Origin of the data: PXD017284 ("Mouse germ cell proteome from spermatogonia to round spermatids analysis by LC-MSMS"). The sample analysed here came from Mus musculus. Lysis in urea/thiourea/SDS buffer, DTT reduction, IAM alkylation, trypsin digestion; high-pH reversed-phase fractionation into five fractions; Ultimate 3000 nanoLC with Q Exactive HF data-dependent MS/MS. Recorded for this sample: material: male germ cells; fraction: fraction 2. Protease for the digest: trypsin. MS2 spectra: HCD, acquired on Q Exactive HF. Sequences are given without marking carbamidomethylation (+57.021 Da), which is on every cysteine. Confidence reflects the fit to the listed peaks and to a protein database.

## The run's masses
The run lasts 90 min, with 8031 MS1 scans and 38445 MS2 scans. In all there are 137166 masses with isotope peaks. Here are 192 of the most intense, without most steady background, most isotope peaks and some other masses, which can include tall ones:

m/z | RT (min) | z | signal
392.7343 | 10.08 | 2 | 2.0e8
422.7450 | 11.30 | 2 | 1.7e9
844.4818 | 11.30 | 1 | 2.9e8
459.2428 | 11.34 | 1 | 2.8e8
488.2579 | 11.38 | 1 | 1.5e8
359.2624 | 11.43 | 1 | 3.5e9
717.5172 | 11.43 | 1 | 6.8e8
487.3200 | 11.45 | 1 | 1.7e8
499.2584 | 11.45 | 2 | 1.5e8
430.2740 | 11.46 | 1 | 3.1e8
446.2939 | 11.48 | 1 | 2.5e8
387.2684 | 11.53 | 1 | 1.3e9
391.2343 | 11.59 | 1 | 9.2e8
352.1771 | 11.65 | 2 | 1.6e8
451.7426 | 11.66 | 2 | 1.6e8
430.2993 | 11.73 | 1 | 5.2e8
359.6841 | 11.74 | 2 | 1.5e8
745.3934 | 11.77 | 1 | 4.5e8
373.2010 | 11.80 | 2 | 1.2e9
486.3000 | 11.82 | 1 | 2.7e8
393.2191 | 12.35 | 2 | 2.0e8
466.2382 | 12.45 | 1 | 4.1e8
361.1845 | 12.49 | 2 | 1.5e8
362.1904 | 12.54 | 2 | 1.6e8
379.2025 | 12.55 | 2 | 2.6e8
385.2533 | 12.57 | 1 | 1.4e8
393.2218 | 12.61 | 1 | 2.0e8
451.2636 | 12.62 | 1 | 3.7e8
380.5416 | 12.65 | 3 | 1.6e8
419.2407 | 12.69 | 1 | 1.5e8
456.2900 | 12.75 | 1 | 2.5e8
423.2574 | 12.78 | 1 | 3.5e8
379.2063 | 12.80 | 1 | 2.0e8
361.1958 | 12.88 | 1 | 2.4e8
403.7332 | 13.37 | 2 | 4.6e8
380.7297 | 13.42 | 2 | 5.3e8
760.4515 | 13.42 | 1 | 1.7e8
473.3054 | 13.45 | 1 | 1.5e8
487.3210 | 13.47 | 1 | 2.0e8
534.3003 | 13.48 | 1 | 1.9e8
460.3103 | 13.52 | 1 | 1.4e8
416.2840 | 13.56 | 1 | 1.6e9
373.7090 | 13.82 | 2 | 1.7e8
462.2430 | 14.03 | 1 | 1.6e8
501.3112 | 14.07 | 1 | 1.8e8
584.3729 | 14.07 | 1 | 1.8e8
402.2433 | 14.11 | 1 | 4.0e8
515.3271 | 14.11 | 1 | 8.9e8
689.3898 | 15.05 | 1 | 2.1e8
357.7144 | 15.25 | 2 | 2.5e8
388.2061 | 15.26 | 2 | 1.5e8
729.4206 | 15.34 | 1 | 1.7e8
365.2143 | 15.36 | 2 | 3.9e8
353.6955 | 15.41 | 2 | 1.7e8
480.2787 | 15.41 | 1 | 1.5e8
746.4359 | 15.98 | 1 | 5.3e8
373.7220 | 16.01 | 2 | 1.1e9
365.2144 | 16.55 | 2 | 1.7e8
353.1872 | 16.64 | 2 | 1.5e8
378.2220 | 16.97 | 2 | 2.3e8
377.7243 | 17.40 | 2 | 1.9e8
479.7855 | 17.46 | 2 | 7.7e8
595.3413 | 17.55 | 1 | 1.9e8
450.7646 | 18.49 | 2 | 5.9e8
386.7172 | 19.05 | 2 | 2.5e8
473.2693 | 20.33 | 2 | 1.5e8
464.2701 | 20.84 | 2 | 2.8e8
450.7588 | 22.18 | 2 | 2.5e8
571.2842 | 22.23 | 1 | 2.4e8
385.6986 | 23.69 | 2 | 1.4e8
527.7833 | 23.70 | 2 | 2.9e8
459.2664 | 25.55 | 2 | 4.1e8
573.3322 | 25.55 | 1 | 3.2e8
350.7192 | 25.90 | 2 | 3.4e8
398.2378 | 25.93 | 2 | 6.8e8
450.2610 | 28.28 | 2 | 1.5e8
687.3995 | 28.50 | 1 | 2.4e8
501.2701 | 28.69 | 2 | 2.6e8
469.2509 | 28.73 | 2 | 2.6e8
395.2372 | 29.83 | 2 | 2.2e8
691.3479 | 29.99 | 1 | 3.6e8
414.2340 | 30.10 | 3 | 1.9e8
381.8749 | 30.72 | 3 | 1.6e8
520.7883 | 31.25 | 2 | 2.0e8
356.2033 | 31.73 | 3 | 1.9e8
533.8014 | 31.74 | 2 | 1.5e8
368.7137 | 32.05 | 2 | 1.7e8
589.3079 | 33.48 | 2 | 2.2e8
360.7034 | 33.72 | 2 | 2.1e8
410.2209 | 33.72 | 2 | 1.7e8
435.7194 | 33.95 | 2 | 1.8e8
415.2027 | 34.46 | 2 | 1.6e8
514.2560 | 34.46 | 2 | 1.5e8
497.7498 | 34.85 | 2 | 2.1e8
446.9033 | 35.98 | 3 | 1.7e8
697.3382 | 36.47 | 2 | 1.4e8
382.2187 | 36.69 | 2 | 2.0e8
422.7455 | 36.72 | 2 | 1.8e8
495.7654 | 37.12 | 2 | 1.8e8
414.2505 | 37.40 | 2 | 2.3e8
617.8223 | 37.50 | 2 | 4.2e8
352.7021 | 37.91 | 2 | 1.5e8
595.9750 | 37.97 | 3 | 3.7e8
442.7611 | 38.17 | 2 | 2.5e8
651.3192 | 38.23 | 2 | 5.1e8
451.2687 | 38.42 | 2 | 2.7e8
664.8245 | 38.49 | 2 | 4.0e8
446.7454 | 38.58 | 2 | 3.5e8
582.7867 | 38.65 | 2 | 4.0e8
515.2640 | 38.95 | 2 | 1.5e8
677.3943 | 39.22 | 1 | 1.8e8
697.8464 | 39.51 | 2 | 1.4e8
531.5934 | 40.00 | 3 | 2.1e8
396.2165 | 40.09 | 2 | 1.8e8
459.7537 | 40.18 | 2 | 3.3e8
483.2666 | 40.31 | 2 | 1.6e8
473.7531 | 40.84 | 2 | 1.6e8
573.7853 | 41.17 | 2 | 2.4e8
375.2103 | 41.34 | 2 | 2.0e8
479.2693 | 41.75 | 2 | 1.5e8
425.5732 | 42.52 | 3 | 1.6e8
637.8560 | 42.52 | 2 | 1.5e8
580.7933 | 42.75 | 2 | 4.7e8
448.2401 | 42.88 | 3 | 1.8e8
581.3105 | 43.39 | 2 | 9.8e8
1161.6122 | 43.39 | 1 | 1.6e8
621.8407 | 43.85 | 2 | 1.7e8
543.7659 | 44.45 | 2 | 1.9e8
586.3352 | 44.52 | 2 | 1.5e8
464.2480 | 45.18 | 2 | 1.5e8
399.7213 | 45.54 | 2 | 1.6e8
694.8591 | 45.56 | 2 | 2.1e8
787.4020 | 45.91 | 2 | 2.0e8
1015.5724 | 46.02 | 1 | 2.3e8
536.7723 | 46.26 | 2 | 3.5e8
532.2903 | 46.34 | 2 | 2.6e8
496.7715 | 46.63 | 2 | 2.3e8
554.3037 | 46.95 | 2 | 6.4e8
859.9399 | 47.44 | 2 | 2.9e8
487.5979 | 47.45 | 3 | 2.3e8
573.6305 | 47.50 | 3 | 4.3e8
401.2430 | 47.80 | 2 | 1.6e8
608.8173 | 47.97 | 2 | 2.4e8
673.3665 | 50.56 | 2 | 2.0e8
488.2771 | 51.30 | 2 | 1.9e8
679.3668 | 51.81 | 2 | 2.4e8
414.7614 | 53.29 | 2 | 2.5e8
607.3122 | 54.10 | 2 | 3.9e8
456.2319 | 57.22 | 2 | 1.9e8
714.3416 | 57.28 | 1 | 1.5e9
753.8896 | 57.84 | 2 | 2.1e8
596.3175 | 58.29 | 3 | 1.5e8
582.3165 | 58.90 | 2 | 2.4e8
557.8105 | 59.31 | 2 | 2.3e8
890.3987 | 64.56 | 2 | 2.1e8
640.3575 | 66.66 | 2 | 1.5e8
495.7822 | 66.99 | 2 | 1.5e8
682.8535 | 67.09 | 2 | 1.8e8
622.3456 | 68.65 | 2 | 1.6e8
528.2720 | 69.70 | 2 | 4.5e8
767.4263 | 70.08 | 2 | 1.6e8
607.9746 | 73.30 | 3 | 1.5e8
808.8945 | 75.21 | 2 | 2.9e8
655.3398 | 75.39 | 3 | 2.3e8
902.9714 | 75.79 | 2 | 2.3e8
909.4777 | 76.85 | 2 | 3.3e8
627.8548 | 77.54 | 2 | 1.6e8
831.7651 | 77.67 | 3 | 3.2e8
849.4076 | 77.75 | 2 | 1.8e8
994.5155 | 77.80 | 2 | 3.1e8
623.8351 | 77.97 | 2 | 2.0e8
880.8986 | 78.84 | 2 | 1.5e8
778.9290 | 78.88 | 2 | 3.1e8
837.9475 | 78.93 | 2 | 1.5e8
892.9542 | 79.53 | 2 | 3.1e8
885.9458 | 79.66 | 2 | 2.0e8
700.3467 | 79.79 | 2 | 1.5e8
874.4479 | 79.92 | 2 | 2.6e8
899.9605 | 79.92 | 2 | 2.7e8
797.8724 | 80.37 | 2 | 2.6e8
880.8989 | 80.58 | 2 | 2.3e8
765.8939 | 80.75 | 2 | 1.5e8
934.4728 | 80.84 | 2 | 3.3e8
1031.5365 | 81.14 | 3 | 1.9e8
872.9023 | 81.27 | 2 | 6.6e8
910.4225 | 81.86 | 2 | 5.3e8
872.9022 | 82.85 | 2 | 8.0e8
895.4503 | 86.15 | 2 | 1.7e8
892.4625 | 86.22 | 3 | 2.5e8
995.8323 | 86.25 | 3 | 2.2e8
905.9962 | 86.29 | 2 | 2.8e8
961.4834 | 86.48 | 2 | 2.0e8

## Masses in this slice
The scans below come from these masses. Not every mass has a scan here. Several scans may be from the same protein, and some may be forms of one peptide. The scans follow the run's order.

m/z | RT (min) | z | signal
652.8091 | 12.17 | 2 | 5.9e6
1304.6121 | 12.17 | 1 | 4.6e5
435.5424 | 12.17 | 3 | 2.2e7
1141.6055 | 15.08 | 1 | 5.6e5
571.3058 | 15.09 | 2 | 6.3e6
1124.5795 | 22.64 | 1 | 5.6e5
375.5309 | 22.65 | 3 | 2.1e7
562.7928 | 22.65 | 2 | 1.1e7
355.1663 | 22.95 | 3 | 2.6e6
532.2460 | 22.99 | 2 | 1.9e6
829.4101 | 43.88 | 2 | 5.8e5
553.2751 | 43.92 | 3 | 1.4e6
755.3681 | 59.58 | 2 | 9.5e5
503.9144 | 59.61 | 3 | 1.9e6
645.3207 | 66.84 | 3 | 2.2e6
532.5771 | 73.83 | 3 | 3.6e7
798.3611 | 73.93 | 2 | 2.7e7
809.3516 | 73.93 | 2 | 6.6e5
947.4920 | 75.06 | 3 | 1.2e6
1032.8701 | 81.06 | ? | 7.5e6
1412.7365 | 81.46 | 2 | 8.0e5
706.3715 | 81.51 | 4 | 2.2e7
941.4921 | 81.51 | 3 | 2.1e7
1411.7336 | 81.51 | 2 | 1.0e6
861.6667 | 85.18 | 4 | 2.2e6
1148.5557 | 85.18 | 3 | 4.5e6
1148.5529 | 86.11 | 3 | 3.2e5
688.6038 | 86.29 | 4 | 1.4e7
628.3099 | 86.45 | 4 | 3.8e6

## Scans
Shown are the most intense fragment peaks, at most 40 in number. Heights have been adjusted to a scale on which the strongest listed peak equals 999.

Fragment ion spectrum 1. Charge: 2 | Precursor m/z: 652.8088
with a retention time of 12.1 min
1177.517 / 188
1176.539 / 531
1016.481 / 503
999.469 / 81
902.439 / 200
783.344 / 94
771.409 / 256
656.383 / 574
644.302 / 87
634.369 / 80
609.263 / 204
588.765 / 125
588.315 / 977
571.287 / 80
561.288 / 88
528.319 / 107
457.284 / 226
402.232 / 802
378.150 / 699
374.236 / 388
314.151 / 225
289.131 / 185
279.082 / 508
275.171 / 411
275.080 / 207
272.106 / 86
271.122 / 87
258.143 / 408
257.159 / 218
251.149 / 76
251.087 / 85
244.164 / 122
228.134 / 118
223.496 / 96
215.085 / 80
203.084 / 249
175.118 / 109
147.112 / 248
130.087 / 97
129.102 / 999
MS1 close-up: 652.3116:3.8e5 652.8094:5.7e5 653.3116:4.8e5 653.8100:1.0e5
Peak annotations:
- 129.102: y1-H2O
- 130.087: y1-NH3
- 147.112: y1
- 244.164: y2
- 271.122: b2-H2O
- 272.106: b2-NH3
- 289.131: b2
- 457.284: y4
- 528.319: y5
- 588.765: y10²⁺
- 644.302: parent-NH3²⁺
- 656.383: y6
- 771.409: y7
- 902.439: y8
- 999.469: y9-NH3
- 1016.481: y9
- 1176.539: y10
Plausible peptides: {"KCNMDQAGRPK": 0.99}
From: DNA replication licensing factor MCM5 (Mcm5, P49718)

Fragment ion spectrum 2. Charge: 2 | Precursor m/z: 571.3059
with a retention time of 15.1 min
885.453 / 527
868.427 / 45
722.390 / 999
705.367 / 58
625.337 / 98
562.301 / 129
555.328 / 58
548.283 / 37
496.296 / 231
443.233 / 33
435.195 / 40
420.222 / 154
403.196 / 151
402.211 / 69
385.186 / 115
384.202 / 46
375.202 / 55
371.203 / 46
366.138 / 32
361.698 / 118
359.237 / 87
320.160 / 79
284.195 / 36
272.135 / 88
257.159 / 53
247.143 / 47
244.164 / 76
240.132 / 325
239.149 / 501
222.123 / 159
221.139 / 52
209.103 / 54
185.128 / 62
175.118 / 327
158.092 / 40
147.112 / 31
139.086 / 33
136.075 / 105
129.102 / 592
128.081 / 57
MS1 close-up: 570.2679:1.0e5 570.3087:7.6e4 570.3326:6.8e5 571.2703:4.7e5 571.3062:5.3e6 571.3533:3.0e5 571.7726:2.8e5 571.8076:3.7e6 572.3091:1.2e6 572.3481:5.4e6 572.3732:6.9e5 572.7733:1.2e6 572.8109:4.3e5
Peak annotations:
- 136.075: imm(Y)
- 158.092: y1-NH3
- 175.118: y1
- 185.128: int AI
- 209.103: int HA
- 239.149: b2-H2O
- 240.132: b2-NH3
- 257.159: b2
- 359.237: y3
- 361.698: y6²⁺
- 402.211: b3-H2O
- 403.196: b3-NH3
- 420.222: b3
- 435.195: int PEHA
- 443.233: y7²⁺
- 496.296: y4
- 548.283: int PEHAI
- 562.301: parent-H2O²⁺
- 625.337: y5
- 705.367: y6-NH3
- 722.390: y6
- 868.427: y7-NH3
- 885.453: y7
Plausible peptides: {"QKYPEHAIR": 0.99}
From: DNA replication licensing factor MCM5 (Mcm5, P49718)

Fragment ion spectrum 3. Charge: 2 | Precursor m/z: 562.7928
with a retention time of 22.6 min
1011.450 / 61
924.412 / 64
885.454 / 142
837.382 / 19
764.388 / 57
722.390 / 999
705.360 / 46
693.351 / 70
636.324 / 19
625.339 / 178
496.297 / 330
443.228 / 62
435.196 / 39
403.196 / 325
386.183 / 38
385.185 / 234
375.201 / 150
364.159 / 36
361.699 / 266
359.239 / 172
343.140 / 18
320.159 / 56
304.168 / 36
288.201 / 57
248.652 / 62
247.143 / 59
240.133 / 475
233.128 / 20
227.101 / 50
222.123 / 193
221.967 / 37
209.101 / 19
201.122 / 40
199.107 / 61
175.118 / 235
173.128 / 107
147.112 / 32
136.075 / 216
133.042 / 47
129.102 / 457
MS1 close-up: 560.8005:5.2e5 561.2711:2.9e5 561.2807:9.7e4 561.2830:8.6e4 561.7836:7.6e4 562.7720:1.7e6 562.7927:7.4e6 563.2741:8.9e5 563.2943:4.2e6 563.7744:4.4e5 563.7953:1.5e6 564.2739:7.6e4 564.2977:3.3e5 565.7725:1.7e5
Relative to scan 2, the neutral mass is about 17.03 Da lighter. The peaks in common include scan 2's y1, y3, y4, y5, y6, y6²⁺, y7 and y7²⁺. Moved by the same mass: that scan's b2 to 240.133, b3 to 403.196.
Peak annotations:
- 136.075: imm(Y)
- 175.118: y1
- 199.107: int PE-CO
- 209.101: int HA
- 222.123: b2-H2O
- 227.101: int PE
- 240.133: b2
- 248.652: y4²⁺
- 288.201: y2
- 304.168: y5-H2O²⁺
- 359.239: y3
- 361.699: y6²⁺
- 364.159: int PEH
- 375.201: a3
- 385.185: b3-H2O
- 403.196: b3
- 435.196: int PEHA
- 443.228: y7²⁺
- 496.297: y4
- 625.339: y5
- 705.360: y6-NH3
- 722.390: y6
- 837.382: b7
- 885.454: y7
Plausible peptides: {"(-17.03)-QKYPEHAIR": 0.99}
From: DNA replication licensing factor MCM5 (Mcm5, P49718)

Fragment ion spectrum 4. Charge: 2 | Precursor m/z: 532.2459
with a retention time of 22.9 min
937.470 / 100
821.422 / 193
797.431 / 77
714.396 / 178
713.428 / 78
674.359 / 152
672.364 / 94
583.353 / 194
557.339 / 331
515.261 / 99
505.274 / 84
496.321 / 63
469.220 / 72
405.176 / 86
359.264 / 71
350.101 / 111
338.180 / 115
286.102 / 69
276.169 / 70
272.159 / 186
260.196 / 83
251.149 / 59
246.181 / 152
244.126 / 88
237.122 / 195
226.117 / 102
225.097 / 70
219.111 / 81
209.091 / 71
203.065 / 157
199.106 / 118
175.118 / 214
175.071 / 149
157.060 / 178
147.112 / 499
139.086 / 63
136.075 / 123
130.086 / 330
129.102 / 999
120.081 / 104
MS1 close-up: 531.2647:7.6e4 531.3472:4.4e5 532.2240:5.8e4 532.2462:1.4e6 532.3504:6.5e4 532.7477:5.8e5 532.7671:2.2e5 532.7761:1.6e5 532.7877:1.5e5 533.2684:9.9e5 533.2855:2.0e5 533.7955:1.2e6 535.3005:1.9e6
Peak annotations:
- 129.102: y1-H2O
- 130.086: y1-NH3
- 147.112: y1
- 175.071: a2
- 203.065: b2
- 246.181: y2
- 286.102: b3-CH4SO
- 338.180: int SHL
- 350.101: b3
- 359.264: y3
- 469.220: int MSHL
- 496.321: y4
- 583.353: y5
- 714.396: y6
- 797.431: y7-CH4SO
Plausible peptides: {"SDM(+15.99)MSHLVK": 0.99}
From: DNA replication licensing factor MCM5 (Mcm5, P49718)

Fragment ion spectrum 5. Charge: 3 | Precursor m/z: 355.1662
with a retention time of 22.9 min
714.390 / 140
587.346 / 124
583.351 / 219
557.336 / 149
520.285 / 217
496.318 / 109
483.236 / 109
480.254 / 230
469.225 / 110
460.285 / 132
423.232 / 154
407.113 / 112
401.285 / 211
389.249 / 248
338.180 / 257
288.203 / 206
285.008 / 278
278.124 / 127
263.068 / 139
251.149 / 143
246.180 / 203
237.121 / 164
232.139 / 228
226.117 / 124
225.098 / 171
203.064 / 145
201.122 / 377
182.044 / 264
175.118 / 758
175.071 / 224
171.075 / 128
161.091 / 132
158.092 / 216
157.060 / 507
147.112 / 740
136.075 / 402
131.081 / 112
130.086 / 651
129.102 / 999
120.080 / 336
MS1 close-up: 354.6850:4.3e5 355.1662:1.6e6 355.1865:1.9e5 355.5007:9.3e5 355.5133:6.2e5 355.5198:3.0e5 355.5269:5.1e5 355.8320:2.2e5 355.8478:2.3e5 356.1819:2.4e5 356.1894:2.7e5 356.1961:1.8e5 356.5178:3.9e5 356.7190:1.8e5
The same neutral mass as scan 4, in a different charge state and at about the same time. Shared peaks include scan 4's b2, y1, y2, y4, y5 and y6.
Peak annotations:
- 129.102: y1-H2O
- 130.086: y1-NH3
- 147.112: y1
- 175.071: a2
- 203.064: b2
- 246.180: y2
- 338.180: int SHL
- 496.318: y4
- 583.351: y5
- 714.390: y6
Plausible peptides: {"SDM(+15.99)MSHLVK": 0.90, "SDMM(+15.99)SHLVK": 0.05}
Localization is not certain.
From: DNA replication licensing factor MCM5 (Mcm5, P49718)

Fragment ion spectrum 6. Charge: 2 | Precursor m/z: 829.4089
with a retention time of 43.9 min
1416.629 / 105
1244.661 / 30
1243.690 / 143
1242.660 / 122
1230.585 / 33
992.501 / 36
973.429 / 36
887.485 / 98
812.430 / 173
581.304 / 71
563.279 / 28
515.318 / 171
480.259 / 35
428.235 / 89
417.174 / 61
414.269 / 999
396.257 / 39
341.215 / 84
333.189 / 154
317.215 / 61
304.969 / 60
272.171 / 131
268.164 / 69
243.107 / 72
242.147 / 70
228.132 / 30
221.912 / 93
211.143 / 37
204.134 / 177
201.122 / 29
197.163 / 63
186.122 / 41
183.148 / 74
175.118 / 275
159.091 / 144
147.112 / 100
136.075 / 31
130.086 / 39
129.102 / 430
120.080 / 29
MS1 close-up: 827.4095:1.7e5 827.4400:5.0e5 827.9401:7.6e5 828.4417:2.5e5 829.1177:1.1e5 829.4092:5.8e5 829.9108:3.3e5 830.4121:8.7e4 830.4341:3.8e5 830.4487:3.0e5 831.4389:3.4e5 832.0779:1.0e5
Peak annotations:
- 120.080: imm(F)
- 129.102: y1-H2O
- 130.086: y1-NH3
- 136.075: imm(Y)
- 147.112: y1
- 159.091: imm(W)
- 333.189: y2
- 480.259: y3
- 581.304: y4
- 973.429: y7
- 1416.629: y11
Plausible peptides: {"KIADEKYNDTFWK": 0.99}
From: Endoplasmin (Hsp90b1, P08113)

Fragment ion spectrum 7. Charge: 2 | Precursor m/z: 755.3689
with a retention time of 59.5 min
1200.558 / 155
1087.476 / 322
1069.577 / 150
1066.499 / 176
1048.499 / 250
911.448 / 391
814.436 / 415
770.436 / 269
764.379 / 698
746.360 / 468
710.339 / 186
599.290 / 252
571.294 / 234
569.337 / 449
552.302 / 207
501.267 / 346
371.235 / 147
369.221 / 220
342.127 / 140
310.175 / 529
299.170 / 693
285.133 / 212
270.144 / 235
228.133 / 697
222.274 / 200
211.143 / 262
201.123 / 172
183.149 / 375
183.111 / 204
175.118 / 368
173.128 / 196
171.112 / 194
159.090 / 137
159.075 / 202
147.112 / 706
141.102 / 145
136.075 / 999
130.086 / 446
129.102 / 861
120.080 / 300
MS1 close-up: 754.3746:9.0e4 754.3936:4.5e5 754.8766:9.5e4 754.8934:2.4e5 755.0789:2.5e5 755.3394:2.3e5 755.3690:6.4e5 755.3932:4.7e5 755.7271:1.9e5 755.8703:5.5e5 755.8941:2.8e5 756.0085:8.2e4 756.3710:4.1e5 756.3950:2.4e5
Peak annotations:
- 120.080: imm(F)
- 129.102: y1-H2O
- 130.086: y1-NH3
- 136.075: imm(Y)
- 147.112: y1
- 228.133: b2
- 285.133: int HF
- 299.170: b3
- 310.175: y2
- 342.127: int PDE
- 552.302: y4
- 571.294: a5
- 599.290: b5
- 746.360: b6
- 764.379: y6
- 911.448: y7
- 1048.499: y8
- 1087.476: b9
- 1200.558: b10
Plausible peptides: {"INAYHFPDELYK": 0.99}
From: Ufm1-specific protease 2 (Ufsp2, Q99K23)

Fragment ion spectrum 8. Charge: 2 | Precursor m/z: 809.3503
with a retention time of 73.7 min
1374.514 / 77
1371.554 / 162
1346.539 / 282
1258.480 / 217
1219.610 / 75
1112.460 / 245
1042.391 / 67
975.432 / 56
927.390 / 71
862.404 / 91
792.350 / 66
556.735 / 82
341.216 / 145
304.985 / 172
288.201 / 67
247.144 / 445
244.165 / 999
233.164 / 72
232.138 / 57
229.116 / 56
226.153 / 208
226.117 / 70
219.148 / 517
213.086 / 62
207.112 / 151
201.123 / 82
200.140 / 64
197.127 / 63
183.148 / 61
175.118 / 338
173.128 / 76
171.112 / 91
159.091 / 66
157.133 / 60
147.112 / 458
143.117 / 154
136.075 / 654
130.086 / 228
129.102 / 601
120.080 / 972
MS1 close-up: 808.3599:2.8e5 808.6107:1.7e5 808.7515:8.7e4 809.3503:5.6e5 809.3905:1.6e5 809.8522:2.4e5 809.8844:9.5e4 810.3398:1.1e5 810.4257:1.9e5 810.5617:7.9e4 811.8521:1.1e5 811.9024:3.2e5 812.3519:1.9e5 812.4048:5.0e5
Peak annotations:
- 120.080: imm(F)
- 129.102: y1-H2O
- 130.086: y1-NH3
- 147.112: y1
- 219.148: a2
- 226.153: y2-H2O
- 244.165: y2
- 247.144: b2
- 556.735: b9²⁺
- 1112.460: b9
- 1258.480: y10
- 1371.554: y11
Plausible peptides: {"VFITDDFHDMMPK with a sodium ion in place of a proton (+21.982 Da); the site is not settled": 0.90}
From: Endoplasmin (Hsp90b1, P08113)

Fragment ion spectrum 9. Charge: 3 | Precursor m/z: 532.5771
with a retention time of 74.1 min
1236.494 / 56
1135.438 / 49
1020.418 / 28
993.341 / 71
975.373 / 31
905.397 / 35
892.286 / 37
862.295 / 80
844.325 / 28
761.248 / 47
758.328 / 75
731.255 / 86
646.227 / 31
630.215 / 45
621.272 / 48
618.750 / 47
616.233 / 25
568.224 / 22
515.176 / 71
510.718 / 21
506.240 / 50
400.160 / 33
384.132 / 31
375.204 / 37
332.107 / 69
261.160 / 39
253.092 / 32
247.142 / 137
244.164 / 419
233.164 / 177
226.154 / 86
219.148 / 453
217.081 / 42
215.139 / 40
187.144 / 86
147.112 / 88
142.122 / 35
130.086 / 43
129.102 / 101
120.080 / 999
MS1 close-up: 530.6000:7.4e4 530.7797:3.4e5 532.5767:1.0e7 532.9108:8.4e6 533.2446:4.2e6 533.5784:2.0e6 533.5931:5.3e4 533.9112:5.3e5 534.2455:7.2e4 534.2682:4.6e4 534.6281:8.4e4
Relative to scan 8, the neutral mass is about 21.98 Da lighter. Shared peaks include scan 8's b2, y1 and y2. Shifted by that mass: that scan's y10 to 1236.494.
Peak annotations:
- 120.080: imm(F)
- 129.102: y1-H2O
- 130.086: y1-NH3
- 147.112: y1
- 187.144: int IT-CO
- 215.139: int IT
- 217.081: int TD
- 219.148: a2
- 226.154: y2-H2O
- 233.164: int FI-CO
- 244.164: y2
- 247.142: b2
- 253.092: int HD
- 261.160: int FI
- 332.107: int TDD
- 375.204: y3
- 384.132: int HDM
- 400.160: int DFH
- 506.240: y4
- 510.718: y8²⁺
- 568.224: y9²⁺
- 618.750: y10²⁺
- 621.272: y5
- 758.328: y6
- 905.397: y7
- 1020.418: y8
- 1135.438: y9
- 1236.494: y10
Plausible peptides: {"VFITDDFHDMMPK": 0.99}
From: Endoplasmin (Hsp90b1, P08113)

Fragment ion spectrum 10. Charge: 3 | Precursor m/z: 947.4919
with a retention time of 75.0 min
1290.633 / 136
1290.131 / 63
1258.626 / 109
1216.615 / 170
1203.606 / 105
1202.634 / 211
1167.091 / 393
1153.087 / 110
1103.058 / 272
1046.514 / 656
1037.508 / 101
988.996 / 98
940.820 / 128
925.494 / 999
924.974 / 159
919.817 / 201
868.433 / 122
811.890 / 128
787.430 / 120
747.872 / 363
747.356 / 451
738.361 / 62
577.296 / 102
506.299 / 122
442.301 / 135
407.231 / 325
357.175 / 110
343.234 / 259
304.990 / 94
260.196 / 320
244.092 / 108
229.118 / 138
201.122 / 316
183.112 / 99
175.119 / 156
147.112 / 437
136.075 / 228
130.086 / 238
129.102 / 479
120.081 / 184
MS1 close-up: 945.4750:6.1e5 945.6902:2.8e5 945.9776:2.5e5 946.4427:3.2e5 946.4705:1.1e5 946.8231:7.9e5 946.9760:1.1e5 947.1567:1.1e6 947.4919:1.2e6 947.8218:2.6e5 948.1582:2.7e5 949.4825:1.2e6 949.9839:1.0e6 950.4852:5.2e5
Peak annotations:
- 129.102: y1-H2O
- 130.086: y1-NH3
- 147.112: y1
- 201.122: a2
- 229.118: b2
- 244.092: int QD
- 260.196: y2
- 343.234: y3-CH4SO
- 357.175: int LQD
- 407.231: y3
- 442.301: y4-CH4SO
- 506.299: y4
- 577.296: b10²⁺
- 738.361: b14-H2O²⁺
- 811.890: b15²⁺
- 868.433: b16²⁺
- 924.974: b17²⁺
- 925.494: parent-CH4SO³⁺
- 940.820: parent-H2O³⁺
- 988.996: b18²⁺
- 1037.508: b19-H2O²⁺
- 1046.514: b19²⁺
- 1103.058: b20²⁺
- 1167.091: b21²⁺
- 1216.615: b22²⁺
- 1290.131: b23²⁺
- 1290.633: b23²⁺ 13C
Plausible peptides: {"EVADEVTRPRPAGDELLQDIQVM(+15.99)LK at M+2": 0.99}
From: DNA replication licensing factor MCM5 (Mcm5, P49718)

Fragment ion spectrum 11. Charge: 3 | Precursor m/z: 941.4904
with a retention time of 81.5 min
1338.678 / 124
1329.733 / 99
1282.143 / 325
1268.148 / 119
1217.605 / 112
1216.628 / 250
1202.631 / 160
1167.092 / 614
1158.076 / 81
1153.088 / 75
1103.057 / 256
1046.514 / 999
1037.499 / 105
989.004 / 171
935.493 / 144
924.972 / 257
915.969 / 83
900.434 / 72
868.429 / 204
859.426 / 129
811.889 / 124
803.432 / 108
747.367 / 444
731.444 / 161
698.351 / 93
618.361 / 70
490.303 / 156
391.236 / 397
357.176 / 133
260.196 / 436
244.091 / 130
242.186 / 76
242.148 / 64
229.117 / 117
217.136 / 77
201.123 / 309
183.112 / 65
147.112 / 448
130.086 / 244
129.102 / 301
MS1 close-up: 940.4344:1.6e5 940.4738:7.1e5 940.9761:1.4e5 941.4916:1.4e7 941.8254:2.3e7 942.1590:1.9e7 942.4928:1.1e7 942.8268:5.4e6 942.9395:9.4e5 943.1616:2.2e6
Peak annotations:
- 129.102: y1-H2O
- 130.086: y1-NH3
- 147.112: y1
- 201.123: a2
- 229.117: b2
- 242.148: int LQ
- 242.186: y2-H2O
- 244.091: int QD
- 260.196: y2
- 357.176: int LQD
- 391.236: y3
- 490.303: y4
- 618.361: y5
- 731.444: y6
- 747.367: b14²⁺
- 811.889: b15²⁺
- 859.426: b16-H2O²⁺
- 868.429: b16²⁺
- 900.434: b8
- 915.969: b17-H2O²⁺
- 924.972: b17²⁺
- 935.493: parent-H2O³⁺
- 989.004: b18²⁺
- 1037.499: b19-H2O²⁺
- 1046.514: b19²⁺
- 1103.057: b20²⁺
- 1158.076: b21-H2O²⁺
- 1167.092: b21²⁺
- 1216.628: b22²⁺
- 1282.143: b23²⁺
- 1329.733: y11
- 1338.678: b24²⁺
Plausible peptides: {"EVADEVTRPRPAGDELLQDIQVMLK": 0.99}
From: DNA replication licensing factor MCM5 (Mcm5, P49718)

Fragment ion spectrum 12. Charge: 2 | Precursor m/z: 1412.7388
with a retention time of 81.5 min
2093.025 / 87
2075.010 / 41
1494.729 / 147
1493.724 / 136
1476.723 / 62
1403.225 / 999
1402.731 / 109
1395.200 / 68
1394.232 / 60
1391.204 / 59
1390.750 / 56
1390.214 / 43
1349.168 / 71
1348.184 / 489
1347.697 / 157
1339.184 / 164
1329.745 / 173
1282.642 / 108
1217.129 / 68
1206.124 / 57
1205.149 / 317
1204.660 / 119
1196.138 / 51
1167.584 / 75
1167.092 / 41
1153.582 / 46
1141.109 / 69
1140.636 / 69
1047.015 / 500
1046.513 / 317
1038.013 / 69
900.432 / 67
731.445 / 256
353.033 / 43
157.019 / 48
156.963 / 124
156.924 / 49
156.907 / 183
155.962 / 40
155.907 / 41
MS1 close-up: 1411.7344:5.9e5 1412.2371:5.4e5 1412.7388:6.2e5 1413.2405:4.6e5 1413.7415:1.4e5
Peak annotations:
- 731.445: y6
- 900.432: b8
- 1038.013: b19-NH3²⁺
- 1046.513: b19²⁺
- 1047.015: b19²⁺ 13C
- 1153.582: b10
- 1167.092: b21²⁺
- 1167.584: b21²⁺ 13C
- 1196.138: y21-NH3²⁺
- 1204.660: y21²⁺
- 1329.745: y11
- 1402.731: parent-H2O²⁺
- 1403.225: parent-NH3²⁺
- 1476.723: b14-NH3
- 1493.724: b14
- 1494.729: b14 13C
- 2075.010: b19-NH3
Plausible peptides: {"EVADEVTRPRPAGDELLQDIQVMLK at M+2": 0.90}
From: DNA replication licensing factor MCM5 (Mcm5, P49718)

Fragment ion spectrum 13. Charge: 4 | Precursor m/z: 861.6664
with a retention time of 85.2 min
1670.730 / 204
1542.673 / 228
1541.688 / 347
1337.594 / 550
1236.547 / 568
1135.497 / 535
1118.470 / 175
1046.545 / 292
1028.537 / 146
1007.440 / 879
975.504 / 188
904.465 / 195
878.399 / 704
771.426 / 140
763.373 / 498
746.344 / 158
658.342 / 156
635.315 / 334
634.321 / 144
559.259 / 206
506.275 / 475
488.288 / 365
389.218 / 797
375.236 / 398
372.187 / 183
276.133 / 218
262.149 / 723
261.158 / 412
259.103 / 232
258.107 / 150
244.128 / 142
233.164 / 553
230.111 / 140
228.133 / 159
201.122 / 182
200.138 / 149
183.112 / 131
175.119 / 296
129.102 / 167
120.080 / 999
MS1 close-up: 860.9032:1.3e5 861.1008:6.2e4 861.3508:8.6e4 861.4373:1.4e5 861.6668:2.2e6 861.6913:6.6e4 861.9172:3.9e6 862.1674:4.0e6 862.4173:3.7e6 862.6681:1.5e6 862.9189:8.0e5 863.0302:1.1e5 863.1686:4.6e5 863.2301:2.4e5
Peak annotations:
- 120.080: imm(F)
- 175.119: y1
- 183.112: int LS-H2O
- 200.138: int QV-CO
- 201.122: int LS
- 228.133: int QV
- 230.111: int TQ
- 233.164: a2
- 244.128: int SGV
- 258.107: int QE
- 259.103: int SGN
- 261.158: b2
- 262.149: y2
- 276.133: int FQ
- 372.187: b3-NH3
- 375.236: y3
- 389.218: b3
- 488.288: b4
- 506.275: y4
- 559.259: y9-H2O²⁺
- 635.315: y5
- 746.344: y6-NH3
- 763.373: y6
- 771.426: b7-H2O
- 878.399: y7
- 904.465: b8
- 975.504: b9
- 1007.440: y8
- 1028.537: b10-H2O
- 1046.545: b10
- 1118.470: y9-NH3
- 1135.497: y9
- 1236.547: y10
- 1337.594: y11
- 1541.688: y13
- 1670.730: y14
Plausible peptides: {"LFQVSTLDAALSGNLSGVEGFTTQEDQEMLSR": 0.99}
From: DNA replication licensing factor MCM5 (Mcm5, P49718)

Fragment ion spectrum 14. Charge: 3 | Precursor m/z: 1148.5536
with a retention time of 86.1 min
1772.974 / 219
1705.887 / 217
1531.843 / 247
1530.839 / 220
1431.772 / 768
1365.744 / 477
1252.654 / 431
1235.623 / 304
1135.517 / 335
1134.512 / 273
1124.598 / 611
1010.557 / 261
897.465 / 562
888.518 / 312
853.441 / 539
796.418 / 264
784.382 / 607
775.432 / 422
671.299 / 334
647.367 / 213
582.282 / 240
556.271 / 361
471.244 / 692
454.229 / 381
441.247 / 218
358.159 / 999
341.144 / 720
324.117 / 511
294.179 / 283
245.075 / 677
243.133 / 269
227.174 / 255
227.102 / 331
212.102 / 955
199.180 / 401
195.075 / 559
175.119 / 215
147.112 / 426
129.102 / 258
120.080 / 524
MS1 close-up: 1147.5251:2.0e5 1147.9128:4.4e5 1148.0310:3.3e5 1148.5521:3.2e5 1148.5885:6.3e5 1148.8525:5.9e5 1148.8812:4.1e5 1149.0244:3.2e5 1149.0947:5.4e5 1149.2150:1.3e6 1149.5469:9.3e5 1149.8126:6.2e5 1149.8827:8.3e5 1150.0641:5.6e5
Peak annotations:
- 120.080: imm(F)
- 175.119: y1
- 1134.512: y21-NH3²⁺
- 1135.517: y9
- 1530.839: b15
- 1531.843: b15 13C
Plausible peptides: {"LFQVSTLDAALSGNLSGVEGFTTQEDQEMLSR": 0.55}
From: DNA replication licensing factor MCM5 (Mcm5, P49718), if the peptide is right

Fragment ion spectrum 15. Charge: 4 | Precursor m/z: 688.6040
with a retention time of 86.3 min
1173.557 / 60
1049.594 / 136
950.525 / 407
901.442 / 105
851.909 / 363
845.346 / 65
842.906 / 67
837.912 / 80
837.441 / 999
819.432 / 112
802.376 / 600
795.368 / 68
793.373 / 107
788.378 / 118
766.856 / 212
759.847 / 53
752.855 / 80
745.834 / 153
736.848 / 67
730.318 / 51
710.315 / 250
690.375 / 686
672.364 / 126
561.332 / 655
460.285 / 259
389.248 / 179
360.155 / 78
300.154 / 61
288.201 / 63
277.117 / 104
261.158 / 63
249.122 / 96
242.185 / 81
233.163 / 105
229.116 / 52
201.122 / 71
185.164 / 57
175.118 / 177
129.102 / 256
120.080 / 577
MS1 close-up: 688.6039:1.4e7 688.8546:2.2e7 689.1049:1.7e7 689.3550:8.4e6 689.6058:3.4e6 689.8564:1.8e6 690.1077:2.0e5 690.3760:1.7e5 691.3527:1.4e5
Peak annotations:
- 120.080: imm(F)
- 175.118: y1
- 201.122: int TV
- 229.116: int DL
- 233.163: int LF-CO
- 242.185: b2
- 249.122: int FE-CO
- 261.158: int LF
- 277.117: int FE
- 288.201: y2
- 300.154: int DLA
- 360.155: int MDL
- 389.248: y3
- 460.285: y4
- 561.332: y5
- 672.364: y6-H2O
- 690.375: y6
- 710.315: b12²⁺
- 730.318: b6
- 766.856: b13²⁺
- 793.373: b14-H2O²⁺
- 802.376: b14²⁺
- 819.432: y7-H2O
- 837.441: y7
- 842.906: b15-H2O²⁺
- 845.346: b7
- 851.909: b15²⁺
- 901.442: b16²⁺
- 950.525: y8
- 1049.594: y9
- 1173.557: b10
Plausible peptides: {"IKEDEDDKTVMDLAVVLFETATLR": 0.99}
From: Endoplasmin (Hsp90b1, P08113)

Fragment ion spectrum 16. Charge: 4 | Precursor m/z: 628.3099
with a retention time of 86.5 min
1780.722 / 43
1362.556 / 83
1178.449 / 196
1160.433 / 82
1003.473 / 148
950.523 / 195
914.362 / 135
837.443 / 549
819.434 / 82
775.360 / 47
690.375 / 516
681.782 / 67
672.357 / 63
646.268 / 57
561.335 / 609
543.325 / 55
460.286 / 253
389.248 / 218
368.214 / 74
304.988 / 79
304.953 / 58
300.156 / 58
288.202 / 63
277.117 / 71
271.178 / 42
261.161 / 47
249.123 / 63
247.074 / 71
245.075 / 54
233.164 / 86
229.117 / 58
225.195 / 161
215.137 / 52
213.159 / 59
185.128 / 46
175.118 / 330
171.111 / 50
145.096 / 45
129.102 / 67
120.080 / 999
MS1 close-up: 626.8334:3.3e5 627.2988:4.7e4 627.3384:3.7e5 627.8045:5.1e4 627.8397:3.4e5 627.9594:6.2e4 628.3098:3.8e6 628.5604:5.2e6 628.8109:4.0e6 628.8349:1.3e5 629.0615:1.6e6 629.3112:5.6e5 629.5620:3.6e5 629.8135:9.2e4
Against scan 15, this peptide measures about 241.18 Da lighter. Recurring here: that scan's y1, y2, y3, y4, y5, y6, y7 and y8. Moved by the same mass, divided by the ion's charge: that scan's b13²⁺ to 646.268 (b11²⁺ here), b14²⁺ to 681.782 (b12²⁺ here).
Peak annotations:
- 120.080: imm(F)
- 171.111: int AV
- 175.118: y1
- 185.128: int LA
- 213.159: int VL
- 215.137: int TL
- 229.117: int DL
- 233.164: int LF-CO
- 245.075: b2
- 247.074: int MD
- 249.123: int FE-CO
- 261.161: int LF
- 271.178: y2-NH3
- 277.117: int FE
- 288.202: y2
- 300.156: int DLA
- 389.248: y3
- 460.286: y4
- 543.325: y5-H2O
- 561.335: y5
- 646.268: b11²⁺
- 672.357: y6-H2O
- 681.782: b12²⁺
- 690.375: y6
- 819.434: y7-H2O
- 837.443: y7
- 914.362: b8-H2O
- 950.523: y8
- 1160.433: b10-H2O
- 1178.449: b10
- 1362.556: b12
Plausible peptides: {"EDEDDKTVMDLAVVLFETATLR": 0.99}
From: Endoplasmin (Hsp90b1, P08113)

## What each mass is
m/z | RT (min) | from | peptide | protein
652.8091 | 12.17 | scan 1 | KCNMDQAGRPK | Mcm5
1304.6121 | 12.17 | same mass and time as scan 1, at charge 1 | KCNMDQAGRPK | Mcm5
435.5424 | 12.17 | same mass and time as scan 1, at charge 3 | KCNMDQAGRPK | Mcm5
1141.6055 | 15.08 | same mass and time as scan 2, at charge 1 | QKYPEHAIR | Mcm5
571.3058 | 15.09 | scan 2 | QKYPEHAIR | Mcm5
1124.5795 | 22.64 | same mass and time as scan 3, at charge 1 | (-17.03)-QKYPEHAIR | Mcm5
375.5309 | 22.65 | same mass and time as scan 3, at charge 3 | (-17.03)-QKYPEHAIR | Mcm5
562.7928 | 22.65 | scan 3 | (-17.03)-QKYPEHAIR | Mcm5
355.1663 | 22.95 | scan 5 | SDM(+15.99)MSHLVK (site uncertain) | Mcm5
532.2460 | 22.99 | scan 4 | SDM(+15.99)MSHLVK | Mcm5
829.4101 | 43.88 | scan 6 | KIADEKYNDTFWK | Hsp90b1
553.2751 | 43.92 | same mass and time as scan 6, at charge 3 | KIADEKYNDTFWK | Hsp90b1
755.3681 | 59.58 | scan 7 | INAYHFPDELYK | Ufsp2
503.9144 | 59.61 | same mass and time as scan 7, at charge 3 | INAYHFPDELYK | Ufsp2
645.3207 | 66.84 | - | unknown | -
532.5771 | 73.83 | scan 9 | VFITDDFHDMMPK | Hsp90b1
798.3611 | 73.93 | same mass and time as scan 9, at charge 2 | VFITDDFHDMMPK | Hsp90b1
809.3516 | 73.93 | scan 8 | VFITDDFHDMMPK plus a sodium ion in place of a proton (+21.982 Da), site not determined | Hsp90b1
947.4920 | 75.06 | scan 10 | EVADEVTRPRPAGDELLQDIQVM(+15.99)LK at M+2 | Mcm5
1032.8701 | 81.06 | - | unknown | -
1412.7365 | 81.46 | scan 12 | EVADEVTRPRPAGDELLQDIQVMLK at M+2 | Mcm5
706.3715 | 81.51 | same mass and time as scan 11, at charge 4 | EVADEVTRPRPAGDELLQDIQVMLK | Mcm5
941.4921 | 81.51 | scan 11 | EVADEVTRPRPAGDELLQDIQVMLK | Mcm5
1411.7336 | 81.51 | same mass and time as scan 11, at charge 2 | EVADEVTRPRPAGDELLQDIQVMLK | Mcm5
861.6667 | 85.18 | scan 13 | LFQVSTLDAALSGNLSGVEGFTTQEDQEMLSR | Mcm5
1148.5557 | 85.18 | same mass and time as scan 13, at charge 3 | LFQVSTLDAALSGNLSGVEGFTTQEDQEMLSR | Mcm5
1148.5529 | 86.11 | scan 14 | LFQVSTLDAALSGNLSGVEGFTTQEDQEMLSR (uncertain) | Mcm5, if the peptide is right
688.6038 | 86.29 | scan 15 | IKEDEDDKTVMDLAVVLFETATLR | Hsp90b1
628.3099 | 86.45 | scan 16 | EDEDDKTVMDLAVVLFETATLR | Hsp90b1

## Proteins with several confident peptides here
- Scans 1, 2, 3, 4, 5, 10, 11, 12 and 13: 5 peptides of DNA replication licensing factor MCM5 (Mcm5, P49718). These scans cover residues 105-129, 142-150, 196-206, 643-674 and 701-709 of its 734 residues. Scan 14 may belong here too.
- Scans 6, 8, 9, 15 and 16: 4 peptides of Endoplasmin (Hsp90b1, P08113). These scans cover residues 416-428, 474-486 and 701-724 of its 802 residues.